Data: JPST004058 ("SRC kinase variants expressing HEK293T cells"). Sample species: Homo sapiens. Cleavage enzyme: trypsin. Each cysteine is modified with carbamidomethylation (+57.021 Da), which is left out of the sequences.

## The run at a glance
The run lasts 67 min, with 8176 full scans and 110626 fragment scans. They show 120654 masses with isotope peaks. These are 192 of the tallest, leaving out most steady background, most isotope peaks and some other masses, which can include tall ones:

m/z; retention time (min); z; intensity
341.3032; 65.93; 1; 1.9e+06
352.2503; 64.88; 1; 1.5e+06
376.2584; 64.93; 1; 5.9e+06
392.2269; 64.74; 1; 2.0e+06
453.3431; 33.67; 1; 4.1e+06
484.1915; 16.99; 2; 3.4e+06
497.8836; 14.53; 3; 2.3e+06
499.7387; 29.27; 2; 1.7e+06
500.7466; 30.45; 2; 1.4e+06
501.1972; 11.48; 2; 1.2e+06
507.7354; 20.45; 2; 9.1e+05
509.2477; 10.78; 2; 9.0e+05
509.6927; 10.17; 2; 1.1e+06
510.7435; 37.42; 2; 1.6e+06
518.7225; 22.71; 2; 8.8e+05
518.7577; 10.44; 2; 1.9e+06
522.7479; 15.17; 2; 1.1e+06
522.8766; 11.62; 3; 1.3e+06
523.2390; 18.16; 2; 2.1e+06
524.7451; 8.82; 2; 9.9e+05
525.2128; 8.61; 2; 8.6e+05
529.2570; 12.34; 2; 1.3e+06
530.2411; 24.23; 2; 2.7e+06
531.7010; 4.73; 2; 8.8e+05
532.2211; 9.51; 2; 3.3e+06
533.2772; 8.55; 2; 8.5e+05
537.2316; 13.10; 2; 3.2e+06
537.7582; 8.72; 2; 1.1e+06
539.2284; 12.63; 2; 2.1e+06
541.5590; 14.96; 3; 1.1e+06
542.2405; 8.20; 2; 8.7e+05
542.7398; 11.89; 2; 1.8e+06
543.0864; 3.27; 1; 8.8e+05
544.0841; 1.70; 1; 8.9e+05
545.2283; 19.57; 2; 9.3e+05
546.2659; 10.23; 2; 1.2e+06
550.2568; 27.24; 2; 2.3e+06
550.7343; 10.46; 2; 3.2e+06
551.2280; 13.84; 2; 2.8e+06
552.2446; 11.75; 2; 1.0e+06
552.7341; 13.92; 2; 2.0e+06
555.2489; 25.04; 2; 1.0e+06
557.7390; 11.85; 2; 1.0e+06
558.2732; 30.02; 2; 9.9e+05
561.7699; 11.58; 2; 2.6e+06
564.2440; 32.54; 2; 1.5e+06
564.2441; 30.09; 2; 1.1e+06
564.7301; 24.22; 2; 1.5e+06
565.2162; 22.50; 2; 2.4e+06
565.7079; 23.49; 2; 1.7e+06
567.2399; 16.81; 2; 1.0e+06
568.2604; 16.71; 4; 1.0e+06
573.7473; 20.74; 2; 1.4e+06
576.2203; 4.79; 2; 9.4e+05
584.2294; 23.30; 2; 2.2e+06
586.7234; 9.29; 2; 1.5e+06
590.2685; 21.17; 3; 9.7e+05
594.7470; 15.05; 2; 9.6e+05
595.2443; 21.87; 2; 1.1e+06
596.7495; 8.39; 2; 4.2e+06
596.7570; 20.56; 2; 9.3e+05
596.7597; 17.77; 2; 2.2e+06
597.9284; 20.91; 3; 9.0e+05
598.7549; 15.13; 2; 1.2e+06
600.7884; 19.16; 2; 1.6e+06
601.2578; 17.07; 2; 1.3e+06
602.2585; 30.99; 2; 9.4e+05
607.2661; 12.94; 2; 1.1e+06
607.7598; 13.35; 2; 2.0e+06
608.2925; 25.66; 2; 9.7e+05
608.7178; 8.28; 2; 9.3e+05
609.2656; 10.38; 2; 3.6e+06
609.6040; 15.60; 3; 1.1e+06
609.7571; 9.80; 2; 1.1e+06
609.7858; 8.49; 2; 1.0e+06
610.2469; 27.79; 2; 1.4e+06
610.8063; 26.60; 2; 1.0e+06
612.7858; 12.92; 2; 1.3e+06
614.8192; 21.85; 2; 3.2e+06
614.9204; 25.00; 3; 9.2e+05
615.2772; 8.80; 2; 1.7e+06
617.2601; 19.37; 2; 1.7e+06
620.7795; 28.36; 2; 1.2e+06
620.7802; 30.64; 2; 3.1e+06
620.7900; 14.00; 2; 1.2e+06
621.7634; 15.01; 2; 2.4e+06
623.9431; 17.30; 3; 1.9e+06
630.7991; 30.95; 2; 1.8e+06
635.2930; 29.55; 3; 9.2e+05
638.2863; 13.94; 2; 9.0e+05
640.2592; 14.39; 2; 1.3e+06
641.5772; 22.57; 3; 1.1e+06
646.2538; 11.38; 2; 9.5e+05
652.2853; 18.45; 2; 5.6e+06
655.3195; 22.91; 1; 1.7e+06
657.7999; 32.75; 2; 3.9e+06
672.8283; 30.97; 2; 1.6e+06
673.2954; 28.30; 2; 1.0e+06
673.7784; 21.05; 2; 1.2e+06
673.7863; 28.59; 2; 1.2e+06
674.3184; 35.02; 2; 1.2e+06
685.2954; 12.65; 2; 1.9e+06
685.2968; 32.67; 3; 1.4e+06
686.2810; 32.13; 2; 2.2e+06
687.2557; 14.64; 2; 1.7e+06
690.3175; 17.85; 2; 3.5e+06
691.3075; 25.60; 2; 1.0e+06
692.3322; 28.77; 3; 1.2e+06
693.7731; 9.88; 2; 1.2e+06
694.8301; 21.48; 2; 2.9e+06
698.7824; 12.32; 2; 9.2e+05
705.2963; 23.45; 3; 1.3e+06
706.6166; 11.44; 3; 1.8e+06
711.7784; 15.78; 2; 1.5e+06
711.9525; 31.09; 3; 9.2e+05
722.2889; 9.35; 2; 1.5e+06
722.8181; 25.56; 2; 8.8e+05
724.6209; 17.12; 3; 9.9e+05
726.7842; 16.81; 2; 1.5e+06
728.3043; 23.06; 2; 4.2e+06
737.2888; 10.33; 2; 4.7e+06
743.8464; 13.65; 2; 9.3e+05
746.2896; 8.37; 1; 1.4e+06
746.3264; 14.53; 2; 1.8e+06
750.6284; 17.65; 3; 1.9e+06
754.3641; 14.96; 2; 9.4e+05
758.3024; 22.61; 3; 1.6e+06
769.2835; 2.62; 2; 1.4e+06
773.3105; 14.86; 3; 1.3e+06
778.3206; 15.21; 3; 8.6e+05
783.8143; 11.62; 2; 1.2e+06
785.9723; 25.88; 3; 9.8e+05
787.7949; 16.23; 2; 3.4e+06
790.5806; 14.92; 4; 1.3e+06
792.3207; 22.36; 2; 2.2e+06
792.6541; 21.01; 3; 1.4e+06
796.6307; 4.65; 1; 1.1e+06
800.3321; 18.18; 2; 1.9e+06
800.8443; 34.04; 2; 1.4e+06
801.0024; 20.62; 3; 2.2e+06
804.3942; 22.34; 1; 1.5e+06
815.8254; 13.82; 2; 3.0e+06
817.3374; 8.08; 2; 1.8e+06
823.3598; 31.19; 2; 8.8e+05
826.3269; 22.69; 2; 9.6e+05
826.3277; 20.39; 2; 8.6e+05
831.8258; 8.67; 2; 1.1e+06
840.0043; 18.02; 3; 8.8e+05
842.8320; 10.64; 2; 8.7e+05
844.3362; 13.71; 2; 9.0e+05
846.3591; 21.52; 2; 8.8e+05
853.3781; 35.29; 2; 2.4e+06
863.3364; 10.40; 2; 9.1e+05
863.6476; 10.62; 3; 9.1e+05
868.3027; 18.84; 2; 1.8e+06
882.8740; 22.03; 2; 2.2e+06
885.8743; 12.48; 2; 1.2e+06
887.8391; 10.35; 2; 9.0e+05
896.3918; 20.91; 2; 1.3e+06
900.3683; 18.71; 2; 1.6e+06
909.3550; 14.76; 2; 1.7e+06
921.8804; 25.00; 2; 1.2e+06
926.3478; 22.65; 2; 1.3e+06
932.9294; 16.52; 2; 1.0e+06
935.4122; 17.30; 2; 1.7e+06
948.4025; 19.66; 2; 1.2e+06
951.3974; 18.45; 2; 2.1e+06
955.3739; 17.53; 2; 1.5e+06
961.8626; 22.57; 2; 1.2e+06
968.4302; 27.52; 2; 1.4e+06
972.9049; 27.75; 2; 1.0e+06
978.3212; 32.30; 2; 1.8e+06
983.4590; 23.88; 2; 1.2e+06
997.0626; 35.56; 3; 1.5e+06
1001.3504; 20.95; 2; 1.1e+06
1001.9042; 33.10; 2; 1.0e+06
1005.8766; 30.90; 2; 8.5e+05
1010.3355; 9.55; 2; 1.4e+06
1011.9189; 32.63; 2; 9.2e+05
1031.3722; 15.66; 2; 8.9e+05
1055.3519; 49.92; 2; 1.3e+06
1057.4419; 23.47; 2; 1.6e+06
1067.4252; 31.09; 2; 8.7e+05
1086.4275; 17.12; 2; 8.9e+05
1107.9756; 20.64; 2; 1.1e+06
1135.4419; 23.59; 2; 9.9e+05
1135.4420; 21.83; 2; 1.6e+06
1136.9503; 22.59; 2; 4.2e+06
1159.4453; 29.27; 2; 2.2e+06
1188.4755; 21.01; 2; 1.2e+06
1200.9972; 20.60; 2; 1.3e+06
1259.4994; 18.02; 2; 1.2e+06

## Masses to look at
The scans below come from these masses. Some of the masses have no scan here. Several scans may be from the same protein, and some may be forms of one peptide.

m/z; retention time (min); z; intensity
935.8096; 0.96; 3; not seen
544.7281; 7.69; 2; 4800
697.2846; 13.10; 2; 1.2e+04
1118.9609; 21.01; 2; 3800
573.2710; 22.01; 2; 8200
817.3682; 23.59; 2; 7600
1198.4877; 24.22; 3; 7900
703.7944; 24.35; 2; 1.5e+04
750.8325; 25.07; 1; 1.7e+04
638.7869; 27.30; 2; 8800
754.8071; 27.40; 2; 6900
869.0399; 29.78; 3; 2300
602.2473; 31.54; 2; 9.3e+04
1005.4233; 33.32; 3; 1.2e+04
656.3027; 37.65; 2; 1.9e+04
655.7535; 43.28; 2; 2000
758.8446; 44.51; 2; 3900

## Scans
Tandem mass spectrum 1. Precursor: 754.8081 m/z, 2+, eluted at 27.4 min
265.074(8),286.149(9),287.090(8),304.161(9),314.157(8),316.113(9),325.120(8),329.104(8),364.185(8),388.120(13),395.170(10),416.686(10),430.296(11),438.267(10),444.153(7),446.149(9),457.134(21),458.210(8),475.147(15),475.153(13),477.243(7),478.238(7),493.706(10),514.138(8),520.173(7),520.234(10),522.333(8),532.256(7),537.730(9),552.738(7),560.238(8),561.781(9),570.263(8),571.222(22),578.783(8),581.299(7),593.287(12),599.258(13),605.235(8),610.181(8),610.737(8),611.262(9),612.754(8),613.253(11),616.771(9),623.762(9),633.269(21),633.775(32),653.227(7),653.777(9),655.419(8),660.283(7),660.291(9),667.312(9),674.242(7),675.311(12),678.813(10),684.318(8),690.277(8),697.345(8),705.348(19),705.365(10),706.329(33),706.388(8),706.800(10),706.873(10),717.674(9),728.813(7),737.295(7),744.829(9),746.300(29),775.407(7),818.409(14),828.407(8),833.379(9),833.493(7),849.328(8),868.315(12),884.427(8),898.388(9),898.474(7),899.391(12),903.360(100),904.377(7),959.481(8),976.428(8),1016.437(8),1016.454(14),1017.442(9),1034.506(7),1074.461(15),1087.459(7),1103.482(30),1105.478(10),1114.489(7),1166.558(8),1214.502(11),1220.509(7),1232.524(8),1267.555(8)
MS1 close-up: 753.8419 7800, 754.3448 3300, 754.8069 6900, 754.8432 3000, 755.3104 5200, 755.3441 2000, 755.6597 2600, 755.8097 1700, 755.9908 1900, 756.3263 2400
Candidate: EM[Oxidation]ESIDQY[Phospho]IER 99%
Protein: Nucleolar and spindle-associated protein 1 (NUSAP1, Q9BXS6)
Annotation:
  286.149 y2-H2O
  304.161 y2
  388.120 b3-H2O
  475.147 b4-H2O
  616.771 y9^2+
  660.283 y4
  690.277 y10^2+
  746.300 parent-NH3^2+
  849.328 b7
  903.360 y6
  1016.437 y7
  1017.442 y7 M+1
  1103.482 y8
  1214.502 y9-H2O
  1232.524 y9

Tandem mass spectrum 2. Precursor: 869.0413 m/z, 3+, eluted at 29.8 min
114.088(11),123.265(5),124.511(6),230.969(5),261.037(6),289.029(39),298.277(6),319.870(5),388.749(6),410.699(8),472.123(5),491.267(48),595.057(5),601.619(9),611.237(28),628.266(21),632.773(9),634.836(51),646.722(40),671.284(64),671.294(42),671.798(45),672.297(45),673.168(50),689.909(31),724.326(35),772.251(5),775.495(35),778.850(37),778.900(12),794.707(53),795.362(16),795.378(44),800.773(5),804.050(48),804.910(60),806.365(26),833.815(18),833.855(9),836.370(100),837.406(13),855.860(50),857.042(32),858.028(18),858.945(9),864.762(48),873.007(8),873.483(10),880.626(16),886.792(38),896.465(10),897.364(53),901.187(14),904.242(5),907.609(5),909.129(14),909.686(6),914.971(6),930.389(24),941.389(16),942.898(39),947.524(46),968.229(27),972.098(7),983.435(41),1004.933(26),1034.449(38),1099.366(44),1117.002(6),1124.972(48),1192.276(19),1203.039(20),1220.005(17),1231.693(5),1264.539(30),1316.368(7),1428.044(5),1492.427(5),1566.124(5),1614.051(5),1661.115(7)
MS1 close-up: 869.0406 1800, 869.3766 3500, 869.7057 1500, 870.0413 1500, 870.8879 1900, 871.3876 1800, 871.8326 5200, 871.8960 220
Candidate: no confident match

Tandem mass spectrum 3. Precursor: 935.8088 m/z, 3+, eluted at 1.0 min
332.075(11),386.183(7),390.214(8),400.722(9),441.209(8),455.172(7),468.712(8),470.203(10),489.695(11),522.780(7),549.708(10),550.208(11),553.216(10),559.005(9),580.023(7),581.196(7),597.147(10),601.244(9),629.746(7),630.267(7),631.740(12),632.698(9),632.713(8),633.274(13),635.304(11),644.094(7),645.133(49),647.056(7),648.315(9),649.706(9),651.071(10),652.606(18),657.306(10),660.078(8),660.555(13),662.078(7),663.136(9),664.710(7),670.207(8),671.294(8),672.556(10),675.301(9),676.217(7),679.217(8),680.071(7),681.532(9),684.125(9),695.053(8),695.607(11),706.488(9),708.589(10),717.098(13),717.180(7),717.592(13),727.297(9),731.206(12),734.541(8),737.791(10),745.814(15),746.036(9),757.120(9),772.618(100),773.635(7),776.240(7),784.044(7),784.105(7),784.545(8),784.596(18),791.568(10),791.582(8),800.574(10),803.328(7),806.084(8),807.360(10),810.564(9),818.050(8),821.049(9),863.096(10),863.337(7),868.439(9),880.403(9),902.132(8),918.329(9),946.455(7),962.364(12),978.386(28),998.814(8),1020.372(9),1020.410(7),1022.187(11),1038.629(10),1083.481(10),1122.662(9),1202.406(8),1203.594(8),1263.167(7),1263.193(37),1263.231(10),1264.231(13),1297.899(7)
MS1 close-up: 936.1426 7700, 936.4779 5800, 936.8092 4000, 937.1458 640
Candidate: no peptide assigned

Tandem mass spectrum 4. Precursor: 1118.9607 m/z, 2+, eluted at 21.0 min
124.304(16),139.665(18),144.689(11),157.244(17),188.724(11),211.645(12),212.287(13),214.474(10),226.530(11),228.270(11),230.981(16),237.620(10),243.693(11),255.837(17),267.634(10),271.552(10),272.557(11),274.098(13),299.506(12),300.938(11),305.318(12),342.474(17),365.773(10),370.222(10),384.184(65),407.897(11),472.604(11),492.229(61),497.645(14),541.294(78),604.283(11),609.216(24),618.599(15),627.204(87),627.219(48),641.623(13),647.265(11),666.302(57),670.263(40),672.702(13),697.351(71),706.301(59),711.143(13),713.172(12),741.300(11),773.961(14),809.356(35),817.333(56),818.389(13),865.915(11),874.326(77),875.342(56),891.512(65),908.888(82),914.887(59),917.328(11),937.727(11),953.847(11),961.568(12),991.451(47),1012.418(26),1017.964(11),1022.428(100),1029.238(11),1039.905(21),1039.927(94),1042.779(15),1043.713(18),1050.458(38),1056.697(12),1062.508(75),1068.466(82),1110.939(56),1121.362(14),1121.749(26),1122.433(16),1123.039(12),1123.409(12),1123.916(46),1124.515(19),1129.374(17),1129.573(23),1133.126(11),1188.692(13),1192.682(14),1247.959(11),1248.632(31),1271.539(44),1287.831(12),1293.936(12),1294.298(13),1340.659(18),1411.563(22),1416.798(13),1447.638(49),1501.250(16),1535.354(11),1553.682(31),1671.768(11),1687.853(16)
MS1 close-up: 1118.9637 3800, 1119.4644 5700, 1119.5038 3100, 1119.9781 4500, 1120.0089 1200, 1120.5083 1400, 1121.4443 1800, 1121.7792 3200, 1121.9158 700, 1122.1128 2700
Candidate: TGGPAY[Phospho]GPSSDVSTASETESEK 90%
Protein: RNA-binding protein FXR2 (FXR2, P51116)
Annotation:
  384.184 b5
  492.229 y4
  609.216 b6-H2O
  627.219 b6
  809.356 y7
  1039.927 y20^2+
  1050.458 y10-H2O
  1068.466 y10
  1553.682 y15

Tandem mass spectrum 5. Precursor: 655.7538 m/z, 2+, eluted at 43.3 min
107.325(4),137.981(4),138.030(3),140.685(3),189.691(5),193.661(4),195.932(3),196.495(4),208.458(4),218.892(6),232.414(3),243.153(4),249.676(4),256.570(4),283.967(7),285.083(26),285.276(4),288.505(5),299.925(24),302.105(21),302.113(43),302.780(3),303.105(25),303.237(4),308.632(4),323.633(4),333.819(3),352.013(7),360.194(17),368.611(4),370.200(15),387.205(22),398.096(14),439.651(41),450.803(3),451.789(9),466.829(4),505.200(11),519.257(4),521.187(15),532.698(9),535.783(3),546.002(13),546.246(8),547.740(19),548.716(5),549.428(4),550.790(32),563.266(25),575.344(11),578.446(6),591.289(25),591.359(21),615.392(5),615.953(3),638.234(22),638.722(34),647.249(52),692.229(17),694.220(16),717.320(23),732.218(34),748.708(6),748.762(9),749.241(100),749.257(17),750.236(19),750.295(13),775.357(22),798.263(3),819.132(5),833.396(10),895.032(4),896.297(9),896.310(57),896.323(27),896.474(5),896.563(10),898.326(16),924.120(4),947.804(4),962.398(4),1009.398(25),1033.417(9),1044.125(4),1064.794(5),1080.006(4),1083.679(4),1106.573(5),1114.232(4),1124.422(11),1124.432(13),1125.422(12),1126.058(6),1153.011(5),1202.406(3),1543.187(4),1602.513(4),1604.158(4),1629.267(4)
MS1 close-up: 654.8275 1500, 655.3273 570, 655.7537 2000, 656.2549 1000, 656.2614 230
Candidate: WDLFGNCY[Phospho]R 99%
Protein: Cohesin subunit SA-1 (STAG1, Q8WVM7)
Annotation:
  302.113 b2
  387.205 a3
  505.200 y7^2+
  732.218 y5-NH3
  749.241 y5
  896.310 y6
  1009.398 y7
  1124.422 y8
  1125.422 y8 M+1

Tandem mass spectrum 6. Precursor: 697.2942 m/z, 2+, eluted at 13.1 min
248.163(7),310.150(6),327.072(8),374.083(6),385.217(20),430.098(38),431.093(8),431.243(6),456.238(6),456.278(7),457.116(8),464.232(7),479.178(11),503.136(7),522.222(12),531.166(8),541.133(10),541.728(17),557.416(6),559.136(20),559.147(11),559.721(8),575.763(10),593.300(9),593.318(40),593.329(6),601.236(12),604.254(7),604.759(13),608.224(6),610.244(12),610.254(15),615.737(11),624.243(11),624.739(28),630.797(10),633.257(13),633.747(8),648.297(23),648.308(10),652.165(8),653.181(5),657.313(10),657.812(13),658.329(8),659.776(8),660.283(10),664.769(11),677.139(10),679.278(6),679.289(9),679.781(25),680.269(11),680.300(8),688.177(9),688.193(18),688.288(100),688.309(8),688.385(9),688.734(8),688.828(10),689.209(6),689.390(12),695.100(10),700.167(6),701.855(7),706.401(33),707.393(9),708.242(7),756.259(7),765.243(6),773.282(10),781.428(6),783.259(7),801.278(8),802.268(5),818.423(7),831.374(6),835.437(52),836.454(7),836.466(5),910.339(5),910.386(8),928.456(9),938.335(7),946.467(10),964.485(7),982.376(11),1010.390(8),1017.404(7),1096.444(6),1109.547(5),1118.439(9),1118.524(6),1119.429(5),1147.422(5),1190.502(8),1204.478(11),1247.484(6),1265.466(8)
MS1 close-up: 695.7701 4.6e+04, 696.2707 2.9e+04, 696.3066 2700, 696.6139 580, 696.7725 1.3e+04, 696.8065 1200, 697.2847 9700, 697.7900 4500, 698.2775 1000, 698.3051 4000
Candidate: GEY[Phospho]EELHAHTK 99%
Protein: Protein Daple (CCDC88C, Q9P219)
Annotation:
  248.163 y2
  310.150 int. AHT
  385.217 y3
  430.098 b3
  541.133 b4-H2O
  559.147 b4
  593.318 y5
  604.254 y9^2+
  624.243 b10^2+
  648.308 parent-H3PO4^2+
  659.776 y10-H2O^2+
  660.283 y10-H2O^2+ M+1
  688.193 b5
  688.288 parent-H2O^2+
  688.385 y6-H2O
  706.401 y6
  773.282 a6
  783.259 b6-H2O
  801.278 b6
  818.423 y7-NH3
  835.437 y7
  910.339 a7
  938.335 b7
  946.467 y8-H2O
  964.485 y8
  1190.502 y9-NH3
  1247.484 b10

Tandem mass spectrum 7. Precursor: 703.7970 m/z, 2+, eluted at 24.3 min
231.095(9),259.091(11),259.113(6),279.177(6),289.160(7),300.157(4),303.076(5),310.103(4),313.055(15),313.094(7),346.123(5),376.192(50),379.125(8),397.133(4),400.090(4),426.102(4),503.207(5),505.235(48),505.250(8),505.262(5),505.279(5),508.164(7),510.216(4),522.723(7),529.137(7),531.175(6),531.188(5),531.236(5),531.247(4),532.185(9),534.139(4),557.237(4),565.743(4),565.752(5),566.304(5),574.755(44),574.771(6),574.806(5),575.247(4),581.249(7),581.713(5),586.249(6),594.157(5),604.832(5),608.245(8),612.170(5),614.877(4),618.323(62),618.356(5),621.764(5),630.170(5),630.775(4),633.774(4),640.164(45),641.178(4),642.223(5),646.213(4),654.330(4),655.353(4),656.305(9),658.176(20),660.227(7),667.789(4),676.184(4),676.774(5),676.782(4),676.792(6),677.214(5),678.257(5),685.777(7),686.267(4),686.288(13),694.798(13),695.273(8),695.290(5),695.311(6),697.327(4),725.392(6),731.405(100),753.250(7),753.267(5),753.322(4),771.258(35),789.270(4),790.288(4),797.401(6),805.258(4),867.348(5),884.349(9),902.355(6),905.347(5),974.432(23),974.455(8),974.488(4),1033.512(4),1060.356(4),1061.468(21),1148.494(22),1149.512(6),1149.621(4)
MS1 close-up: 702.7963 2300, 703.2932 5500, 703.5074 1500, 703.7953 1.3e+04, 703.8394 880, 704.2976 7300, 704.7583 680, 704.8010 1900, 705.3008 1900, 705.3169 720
Candidate: EESSY[Phospho]ILESNR 99%
Protein: Protein RUFY3 (RUFY3, Q7L099)
Annotation:
  231.095 a2
  259.091 b2
  289.160 y2
  346.123 b3
  376.192 y3
  505.235 y4
  522.723 y8-NH3^2+
  531.236 y8^2+
  557.237 int. SY[Phospho]IL
  565.743 y9-H2O^2+
  574.755 y9^2+
  618.323 y5
  658.176 b5-H2O
  676.184 b5
  694.798 parent-H2O^2+
  695.290 parent-NH3^2+
  731.405 y6
  771.258 b6-H2O
  789.270 b6
  884.349 b7-H2O
  902.355 b7
  974.432 y7
  1061.468 y8
  1148.494 y9

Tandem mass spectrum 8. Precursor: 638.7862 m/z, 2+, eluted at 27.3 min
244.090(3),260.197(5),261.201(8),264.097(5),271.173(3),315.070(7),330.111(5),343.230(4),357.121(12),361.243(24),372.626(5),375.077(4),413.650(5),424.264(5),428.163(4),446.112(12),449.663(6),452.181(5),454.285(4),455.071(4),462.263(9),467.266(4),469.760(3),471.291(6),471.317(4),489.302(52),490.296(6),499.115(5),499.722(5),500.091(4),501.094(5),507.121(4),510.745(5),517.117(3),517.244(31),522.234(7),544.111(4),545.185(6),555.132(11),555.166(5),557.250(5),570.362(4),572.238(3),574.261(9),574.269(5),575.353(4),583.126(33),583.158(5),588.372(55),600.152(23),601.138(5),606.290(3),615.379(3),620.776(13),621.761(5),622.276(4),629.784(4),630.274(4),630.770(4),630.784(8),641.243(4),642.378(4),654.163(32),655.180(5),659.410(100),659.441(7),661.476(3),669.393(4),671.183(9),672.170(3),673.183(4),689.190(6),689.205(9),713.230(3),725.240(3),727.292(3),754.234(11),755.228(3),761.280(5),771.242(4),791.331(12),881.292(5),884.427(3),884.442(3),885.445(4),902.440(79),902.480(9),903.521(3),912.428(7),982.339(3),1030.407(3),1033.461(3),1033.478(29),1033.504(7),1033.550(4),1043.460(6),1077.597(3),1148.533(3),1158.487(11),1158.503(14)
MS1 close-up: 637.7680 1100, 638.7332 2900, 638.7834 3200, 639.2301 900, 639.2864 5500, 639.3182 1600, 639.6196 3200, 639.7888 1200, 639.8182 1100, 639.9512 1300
Candidate: ENMY[Phospho]AVQTLK 99%
Protein: Epsin-1 (EPN1, Q9Y6I3)
Annotation:
  244.090 b2
  260.197 y2
  343.230 y3-H2O
  357.121 b3-H2O
  361.243 y3
  375.077 int. MY[Phospho]
  446.112 int. MY[Phospho]A
  471.291 y4-H2O
  489.302 y4
  517.244 y8^2+
  545.185 int. MY[Phospho]AV
  570.362 y5-H2O
  574.261 y9^2+
  588.372 y5
  600.152 b4-H2O
  601.138 b4-NH3
  629.784 parent-H2O^2+
  630.274 parent-NH3^2+
  630.770 parent-NH3^2+ M+1
  642.378 y6-NH3
  659.410 y6
  671.183 b5-H2O
  672.170 b5-NH3
  689.205 b5
  771.242 b6-NH3
  884.427 y7-H2O
  902.440 y7
  1033.478 y8

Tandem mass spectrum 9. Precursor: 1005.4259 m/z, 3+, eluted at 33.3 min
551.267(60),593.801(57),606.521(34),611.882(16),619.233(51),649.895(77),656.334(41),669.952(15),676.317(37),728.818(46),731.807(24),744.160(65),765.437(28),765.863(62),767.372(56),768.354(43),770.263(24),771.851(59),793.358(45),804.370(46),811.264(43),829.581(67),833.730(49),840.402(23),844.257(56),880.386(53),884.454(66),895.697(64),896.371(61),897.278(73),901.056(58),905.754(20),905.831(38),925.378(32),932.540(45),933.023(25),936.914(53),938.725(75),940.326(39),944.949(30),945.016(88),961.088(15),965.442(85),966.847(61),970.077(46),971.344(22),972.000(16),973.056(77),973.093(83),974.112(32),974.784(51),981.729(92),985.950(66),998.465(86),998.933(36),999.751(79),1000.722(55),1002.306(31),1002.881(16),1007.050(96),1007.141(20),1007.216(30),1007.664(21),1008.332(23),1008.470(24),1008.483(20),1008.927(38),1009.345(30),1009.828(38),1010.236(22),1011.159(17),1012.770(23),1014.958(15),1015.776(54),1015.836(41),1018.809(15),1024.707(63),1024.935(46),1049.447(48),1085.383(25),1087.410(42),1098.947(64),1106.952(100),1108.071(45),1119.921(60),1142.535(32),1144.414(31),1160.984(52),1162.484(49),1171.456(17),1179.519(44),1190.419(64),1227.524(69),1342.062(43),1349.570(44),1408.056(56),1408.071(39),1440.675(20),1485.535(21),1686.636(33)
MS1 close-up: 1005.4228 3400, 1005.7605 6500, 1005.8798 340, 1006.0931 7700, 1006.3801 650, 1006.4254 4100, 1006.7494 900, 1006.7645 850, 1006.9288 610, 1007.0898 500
Candidate: TVMDGGLES[Phospho]DGPNMTENGLEDESRPQR 50% or T[Phospho]VMDGGLESDGPNMTENGLEDESRPQR 5%
Too few site-determining ions to place the modification firmly.
Protein: RNA-binding protein FXR2 (FXR2, P51116), if the peptide is right
Annotation (top candidate):
  593.801 y10^2+
  765.863 y13^2+
  936.914 y16^2+
  938.725 y25^3+
  965.442 y17^2+
  998.465 y8-H2O
  999.751 parent-NH3^3+
  1085.383 b10
  1227.524 y21^2+
  1342.062 y24^2+

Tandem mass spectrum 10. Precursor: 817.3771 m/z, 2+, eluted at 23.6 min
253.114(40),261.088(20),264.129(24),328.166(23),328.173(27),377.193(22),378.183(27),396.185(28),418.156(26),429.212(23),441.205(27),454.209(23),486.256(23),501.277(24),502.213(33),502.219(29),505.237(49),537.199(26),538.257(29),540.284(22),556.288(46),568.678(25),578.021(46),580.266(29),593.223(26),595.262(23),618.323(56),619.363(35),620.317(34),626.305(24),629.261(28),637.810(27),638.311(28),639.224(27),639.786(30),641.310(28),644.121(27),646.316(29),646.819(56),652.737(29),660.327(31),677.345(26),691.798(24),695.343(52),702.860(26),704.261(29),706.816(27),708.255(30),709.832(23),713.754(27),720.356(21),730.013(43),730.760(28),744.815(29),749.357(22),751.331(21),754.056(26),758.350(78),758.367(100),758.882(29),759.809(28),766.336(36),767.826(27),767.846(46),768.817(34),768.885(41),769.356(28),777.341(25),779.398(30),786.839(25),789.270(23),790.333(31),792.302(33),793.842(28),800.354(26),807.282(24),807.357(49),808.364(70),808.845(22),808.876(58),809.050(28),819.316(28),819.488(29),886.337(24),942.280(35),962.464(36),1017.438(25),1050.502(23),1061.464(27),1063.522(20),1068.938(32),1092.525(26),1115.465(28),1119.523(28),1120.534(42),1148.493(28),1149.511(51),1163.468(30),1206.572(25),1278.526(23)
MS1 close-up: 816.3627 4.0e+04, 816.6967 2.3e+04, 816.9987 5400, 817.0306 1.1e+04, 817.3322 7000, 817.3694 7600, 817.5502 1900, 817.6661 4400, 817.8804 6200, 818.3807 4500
Relative to scan 7, this peptide measures about 227.16 Da heavier. The peaks in common include scan 7's y4, y5, y8 and y9. Moved by the same mass: scan 7's b2 to 486.256 (b4 here).
Candidate: VKEESSY[Phospho]ILESNR 85%
Protein: Protein RUFY3 (RUFY3, Q7L099)
Annotation:
  486.256 b4
  505.237 y4
  618.323 y5
  660.327 b6
  767.846 y12^2+
  808.364 parent-H2O^2+
  808.876 parent-NH3^2+
  886.337 b7-NH3
  1061.464 y8
  1148.493 y9

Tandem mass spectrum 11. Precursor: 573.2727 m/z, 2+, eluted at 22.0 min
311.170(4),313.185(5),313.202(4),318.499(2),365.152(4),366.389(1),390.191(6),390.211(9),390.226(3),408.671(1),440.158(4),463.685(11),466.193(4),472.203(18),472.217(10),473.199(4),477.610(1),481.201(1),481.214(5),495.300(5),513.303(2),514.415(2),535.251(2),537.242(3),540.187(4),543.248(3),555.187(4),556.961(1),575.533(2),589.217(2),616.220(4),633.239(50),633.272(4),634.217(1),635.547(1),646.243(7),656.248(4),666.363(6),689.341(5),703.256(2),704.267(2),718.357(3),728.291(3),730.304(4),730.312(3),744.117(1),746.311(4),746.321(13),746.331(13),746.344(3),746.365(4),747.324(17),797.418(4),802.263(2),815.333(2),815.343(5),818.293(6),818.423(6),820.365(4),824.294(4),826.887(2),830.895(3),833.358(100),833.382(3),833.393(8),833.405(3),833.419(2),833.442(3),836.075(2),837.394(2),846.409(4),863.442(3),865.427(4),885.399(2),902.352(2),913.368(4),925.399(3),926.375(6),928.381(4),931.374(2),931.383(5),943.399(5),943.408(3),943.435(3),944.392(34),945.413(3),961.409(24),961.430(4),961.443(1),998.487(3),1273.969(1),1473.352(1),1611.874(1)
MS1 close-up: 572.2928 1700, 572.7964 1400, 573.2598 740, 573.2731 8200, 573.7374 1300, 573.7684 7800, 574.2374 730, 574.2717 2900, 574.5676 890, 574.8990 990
Candidate: ALQSLY[Phospho]TNR 99%
Protein: Cohesin subunit SA-1 (STAG1, Q8WVM7)
Annotation:
  313.185 b3
  365.152 y5-NH3^2+
  390.211 y3
  408.671 y6-NH3^2+
  472.203 y7-H2O^2+
  481.214 y7^2+
  495.300 b5-H2O
  513.303 b5
  616.220 y4-NH3
  633.239 y4
  746.321 y5
  815.343 y6-H2O
  833.358 y6
  943.408 y7-H2O
  944.392 y7-NH3
  961.409 y7

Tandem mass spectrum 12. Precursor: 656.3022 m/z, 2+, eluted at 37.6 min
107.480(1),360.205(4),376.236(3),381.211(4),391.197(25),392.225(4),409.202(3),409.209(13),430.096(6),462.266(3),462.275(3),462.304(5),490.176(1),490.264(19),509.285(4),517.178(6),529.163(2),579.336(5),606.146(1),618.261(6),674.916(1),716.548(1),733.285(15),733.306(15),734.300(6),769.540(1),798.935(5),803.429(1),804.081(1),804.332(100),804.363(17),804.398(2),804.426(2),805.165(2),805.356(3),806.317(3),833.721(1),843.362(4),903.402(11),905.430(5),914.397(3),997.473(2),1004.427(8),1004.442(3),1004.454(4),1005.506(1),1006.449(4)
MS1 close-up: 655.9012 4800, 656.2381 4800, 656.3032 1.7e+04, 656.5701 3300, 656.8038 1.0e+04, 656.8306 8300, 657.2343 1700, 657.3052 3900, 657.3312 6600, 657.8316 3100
Candidate: [Gln->pyro-Glu]-QPVTVADY[Phospho]ISR 99%
Protein: RNA-binding protein FXR2 (FXR2, P51116)
Annotation:
  381.211 a4
  391.197 b4-H2O
  409.209 b4
  490.264 b5-H2O
  618.261 y4
  733.285 y5
  804.332 y6
  903.402 y7
  1004.442 y8

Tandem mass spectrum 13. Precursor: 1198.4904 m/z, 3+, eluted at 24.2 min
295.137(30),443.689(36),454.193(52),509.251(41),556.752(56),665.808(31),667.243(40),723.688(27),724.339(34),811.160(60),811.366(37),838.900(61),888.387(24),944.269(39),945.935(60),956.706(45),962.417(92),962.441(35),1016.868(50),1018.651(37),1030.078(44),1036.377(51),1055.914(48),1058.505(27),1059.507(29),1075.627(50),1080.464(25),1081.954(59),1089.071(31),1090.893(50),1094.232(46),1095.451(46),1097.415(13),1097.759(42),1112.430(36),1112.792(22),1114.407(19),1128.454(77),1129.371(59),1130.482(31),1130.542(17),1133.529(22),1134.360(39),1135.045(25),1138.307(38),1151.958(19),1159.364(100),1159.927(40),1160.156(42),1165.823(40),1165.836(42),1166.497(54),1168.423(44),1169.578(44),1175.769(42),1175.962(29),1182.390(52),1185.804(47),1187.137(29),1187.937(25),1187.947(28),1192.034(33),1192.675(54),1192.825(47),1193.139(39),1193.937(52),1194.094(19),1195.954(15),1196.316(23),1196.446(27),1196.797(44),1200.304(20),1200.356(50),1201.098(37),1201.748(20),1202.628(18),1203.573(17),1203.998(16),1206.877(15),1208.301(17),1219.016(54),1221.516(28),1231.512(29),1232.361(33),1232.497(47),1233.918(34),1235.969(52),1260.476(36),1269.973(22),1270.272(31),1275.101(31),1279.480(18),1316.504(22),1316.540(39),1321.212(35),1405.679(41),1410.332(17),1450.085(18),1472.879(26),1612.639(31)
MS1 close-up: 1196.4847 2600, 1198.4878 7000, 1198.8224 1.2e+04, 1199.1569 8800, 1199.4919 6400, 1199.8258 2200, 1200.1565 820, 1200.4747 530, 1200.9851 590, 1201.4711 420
Candidate: KGNENQDESQTS[Phospho]ASSCDETEIQISNQEEAER 20% or KGNENQDESQTSAS[Phospho]SCDETEIQISNQEEAER 15% or KGNENQDESQTSASS[Phospho]CDETEIQISNQEEAER 10% or KGNENQDESQTSASSCDET[Phospho]EIQISNQEEAER 10%
Too few site-determining ions to place the modification firmly.
Protein: Nucleolar and spindle-associated protein 1 (NUSAP1, Q9BXS6), if the peptide is right
Annotation (top candidate):
  962.417 y8
  1130.482 b10
  1165.823 parent-H3PO4^3+
  1192.825 parent-NH3^3+
  1195.954 b21^2+
  1196.446 b21^2+ M+1
  1203.573 y10
  1231.512 b11
  1232.497 y21^2+
  1316.504 b23^2+

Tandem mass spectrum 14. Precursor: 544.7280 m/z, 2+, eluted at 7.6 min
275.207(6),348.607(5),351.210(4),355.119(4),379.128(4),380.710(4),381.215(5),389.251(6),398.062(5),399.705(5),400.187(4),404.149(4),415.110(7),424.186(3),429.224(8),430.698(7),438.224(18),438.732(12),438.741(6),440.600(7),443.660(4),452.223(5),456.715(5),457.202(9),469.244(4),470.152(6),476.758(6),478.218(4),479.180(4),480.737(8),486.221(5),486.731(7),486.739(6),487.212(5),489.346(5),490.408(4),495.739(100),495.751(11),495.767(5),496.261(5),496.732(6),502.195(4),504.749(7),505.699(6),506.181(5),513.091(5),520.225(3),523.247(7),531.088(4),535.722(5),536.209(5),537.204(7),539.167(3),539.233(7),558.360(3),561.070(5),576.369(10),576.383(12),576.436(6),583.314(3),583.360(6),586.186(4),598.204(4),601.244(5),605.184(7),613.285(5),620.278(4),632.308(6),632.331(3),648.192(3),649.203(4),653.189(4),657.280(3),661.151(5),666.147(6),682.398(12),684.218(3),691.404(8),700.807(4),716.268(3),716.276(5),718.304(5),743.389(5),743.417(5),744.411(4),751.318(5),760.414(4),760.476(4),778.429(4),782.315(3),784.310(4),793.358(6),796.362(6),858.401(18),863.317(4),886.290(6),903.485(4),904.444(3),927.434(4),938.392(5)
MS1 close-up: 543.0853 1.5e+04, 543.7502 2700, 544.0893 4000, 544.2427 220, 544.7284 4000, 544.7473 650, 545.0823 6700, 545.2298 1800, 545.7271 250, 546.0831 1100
Candidate: DDS[Phospho]DSTLKK 99%
Protein: Symplekin (SYMPK, Q92797)
Annotation:
  275.207 y2
  380.710 y7-H3PO4^2+
  398.062 b3
  415.110 b4-H3PO4
  438.224 y8-H3PO4^2+
  478.218 y8-H2O^2+
  487.212 y8^2+
  489.346 y4
  495.739 parent-H3PO4^2+
  513.091 b4
  535.722 parent-H2O^2+
  536.209 parent-NH3^2+
  558.360 y5-H2O
  576.369 y5
  691.404 y6
  716.276 b7-H3PO4
  760.414 y7-H3PO4
  858.401 y7

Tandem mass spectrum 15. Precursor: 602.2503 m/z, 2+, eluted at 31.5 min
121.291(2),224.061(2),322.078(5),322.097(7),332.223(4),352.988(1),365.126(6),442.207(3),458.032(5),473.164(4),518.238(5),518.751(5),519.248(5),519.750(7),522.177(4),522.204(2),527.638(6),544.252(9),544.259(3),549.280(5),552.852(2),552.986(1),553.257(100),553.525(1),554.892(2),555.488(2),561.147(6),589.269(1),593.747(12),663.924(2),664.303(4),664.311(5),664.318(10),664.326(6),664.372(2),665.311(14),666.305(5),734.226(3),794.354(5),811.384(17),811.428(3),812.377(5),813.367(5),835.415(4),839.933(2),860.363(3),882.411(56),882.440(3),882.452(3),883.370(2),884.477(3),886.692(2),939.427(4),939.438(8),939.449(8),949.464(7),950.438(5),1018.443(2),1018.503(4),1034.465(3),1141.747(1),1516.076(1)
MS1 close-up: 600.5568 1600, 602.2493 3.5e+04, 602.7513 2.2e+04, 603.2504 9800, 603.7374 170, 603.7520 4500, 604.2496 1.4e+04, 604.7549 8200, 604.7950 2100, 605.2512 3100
Candidate: S[Phospho]PGAFDMSGVR 99%
Protein: Epsin-1 (EPN1, Q9Y6I3)
Annotation:
  322.078 b3
  442.207 b5-H3PO4
  518.751 y10^2+
  519.248 y10^2+ M+1
  522.177 b5-H2O
  549.280 y5
  553.257 parent-H3PO4^2+
  664.311 y6
  794.354 y7-NH3
  811.384 y7
  882.411 y8
  939.438 y9

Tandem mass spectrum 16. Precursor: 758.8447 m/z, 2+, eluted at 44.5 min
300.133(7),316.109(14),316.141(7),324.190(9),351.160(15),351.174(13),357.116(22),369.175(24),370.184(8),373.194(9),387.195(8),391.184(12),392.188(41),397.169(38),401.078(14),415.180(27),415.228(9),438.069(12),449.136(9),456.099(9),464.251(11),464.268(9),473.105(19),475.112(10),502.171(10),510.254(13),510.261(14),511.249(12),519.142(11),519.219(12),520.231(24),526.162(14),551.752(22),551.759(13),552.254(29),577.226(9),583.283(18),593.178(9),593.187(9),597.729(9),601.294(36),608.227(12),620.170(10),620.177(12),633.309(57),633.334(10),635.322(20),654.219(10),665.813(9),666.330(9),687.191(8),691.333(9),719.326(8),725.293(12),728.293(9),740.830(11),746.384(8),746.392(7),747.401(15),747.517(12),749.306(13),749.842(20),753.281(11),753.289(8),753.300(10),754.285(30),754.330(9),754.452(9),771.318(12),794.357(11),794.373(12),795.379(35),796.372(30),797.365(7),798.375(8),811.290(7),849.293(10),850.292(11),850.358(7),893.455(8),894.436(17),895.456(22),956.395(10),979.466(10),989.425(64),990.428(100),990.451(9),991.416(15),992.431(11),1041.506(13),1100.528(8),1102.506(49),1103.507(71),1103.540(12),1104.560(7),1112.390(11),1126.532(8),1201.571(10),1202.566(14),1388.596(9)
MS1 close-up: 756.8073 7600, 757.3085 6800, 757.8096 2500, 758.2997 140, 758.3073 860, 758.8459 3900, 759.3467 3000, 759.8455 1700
Candidate: EGEVLY[Phospho]IIEEDK 99%
Protein: Formin-binding protein 1-like (FNBP1L, Q5T0N5)
Annotation:
  316.109 b3
  391.184 y3
  397.169 b4-H2O
  415.180 b4
  510.254 b5-H2O
  520.231 y4
  551.759 y8^2+
  601.294 y9^2+
  633.309 y5
  665.813 y10^2+
  746.392 y6
  749.842 parent-H2O^2+
  753.289 b6-H2O
  979.466 b8-H2O
  989.425 y7
  1102.506 y8
  1201.571 y9
  1202.566 y9 M+1

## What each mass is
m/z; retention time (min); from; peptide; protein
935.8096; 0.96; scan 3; unassigned; -
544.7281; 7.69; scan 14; DDS[Phospho]DSTLKK; SYMPK
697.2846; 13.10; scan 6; GEY[Phospho]EELHAHTK; CCDC88C
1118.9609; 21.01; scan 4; TGGPAY[Phospho]GPSSDVSTASETESEK; FXR2
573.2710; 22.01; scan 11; ALQSLY[Phospho]TNR; STAG1
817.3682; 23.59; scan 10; VKEESSY[Phospho]ILESNR; RUFY3
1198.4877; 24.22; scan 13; KGNENQDESQTS[Phospho]ASSCDETEIQISNQEEAER (only a guess); NUSAP1, if the peptide is right
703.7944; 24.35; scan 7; EESSY[Phospho]ILESNR; RUFY3
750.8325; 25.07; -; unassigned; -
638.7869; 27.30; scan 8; ENMY[Phospho]AVQTLK; EPN1
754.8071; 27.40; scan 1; EM[Oxidation]ESIDQY[Phospho]IER; NUSAP1
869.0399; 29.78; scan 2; unassigned; -
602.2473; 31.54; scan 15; S[Phospho]PGAFDMSGVR; EPN1
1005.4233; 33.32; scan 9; TVMDGGLES[Phospho]DGPNMTENGLEDESRPQR (uncertain); FXR2, if the peptide is right
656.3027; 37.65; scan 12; [Gln->pyro-Glu]-QPVTVADY[Phospho]ISR; FXR2
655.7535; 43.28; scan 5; WDLFGNCY[Phospho]R; STAG1
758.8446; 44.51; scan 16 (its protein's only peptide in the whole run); EGEVLY[Phospho]IIEEDK; FNBP1L (rests on one peptide)

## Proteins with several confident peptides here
- Scans 4 and 12: 2 peptides of RNA-binding protein FXR2 (FXR2, P51116). These scans cover residues 438-459 and 607-617 of its 673 residues. Scan 9 may belong here too.
- Scans 5 and 11: 2 peptides of Cohesin subunit SA-1 (STAG1, Q8WVM7). These scans cover residues 353-361 and 710-718 of its 1258 residues.
- Scans 7 and 10: 2 peptides of Protein RUFY3 (RUFY3, Q7L099). These scans cover residues 316-328 of its 469 residues.
- Scans 8 and 15: 2 peptides of Epsin-1 (EPN1, Q9Y6I3). These scans cover residues 98-107 and 435-445 of its 576 residues.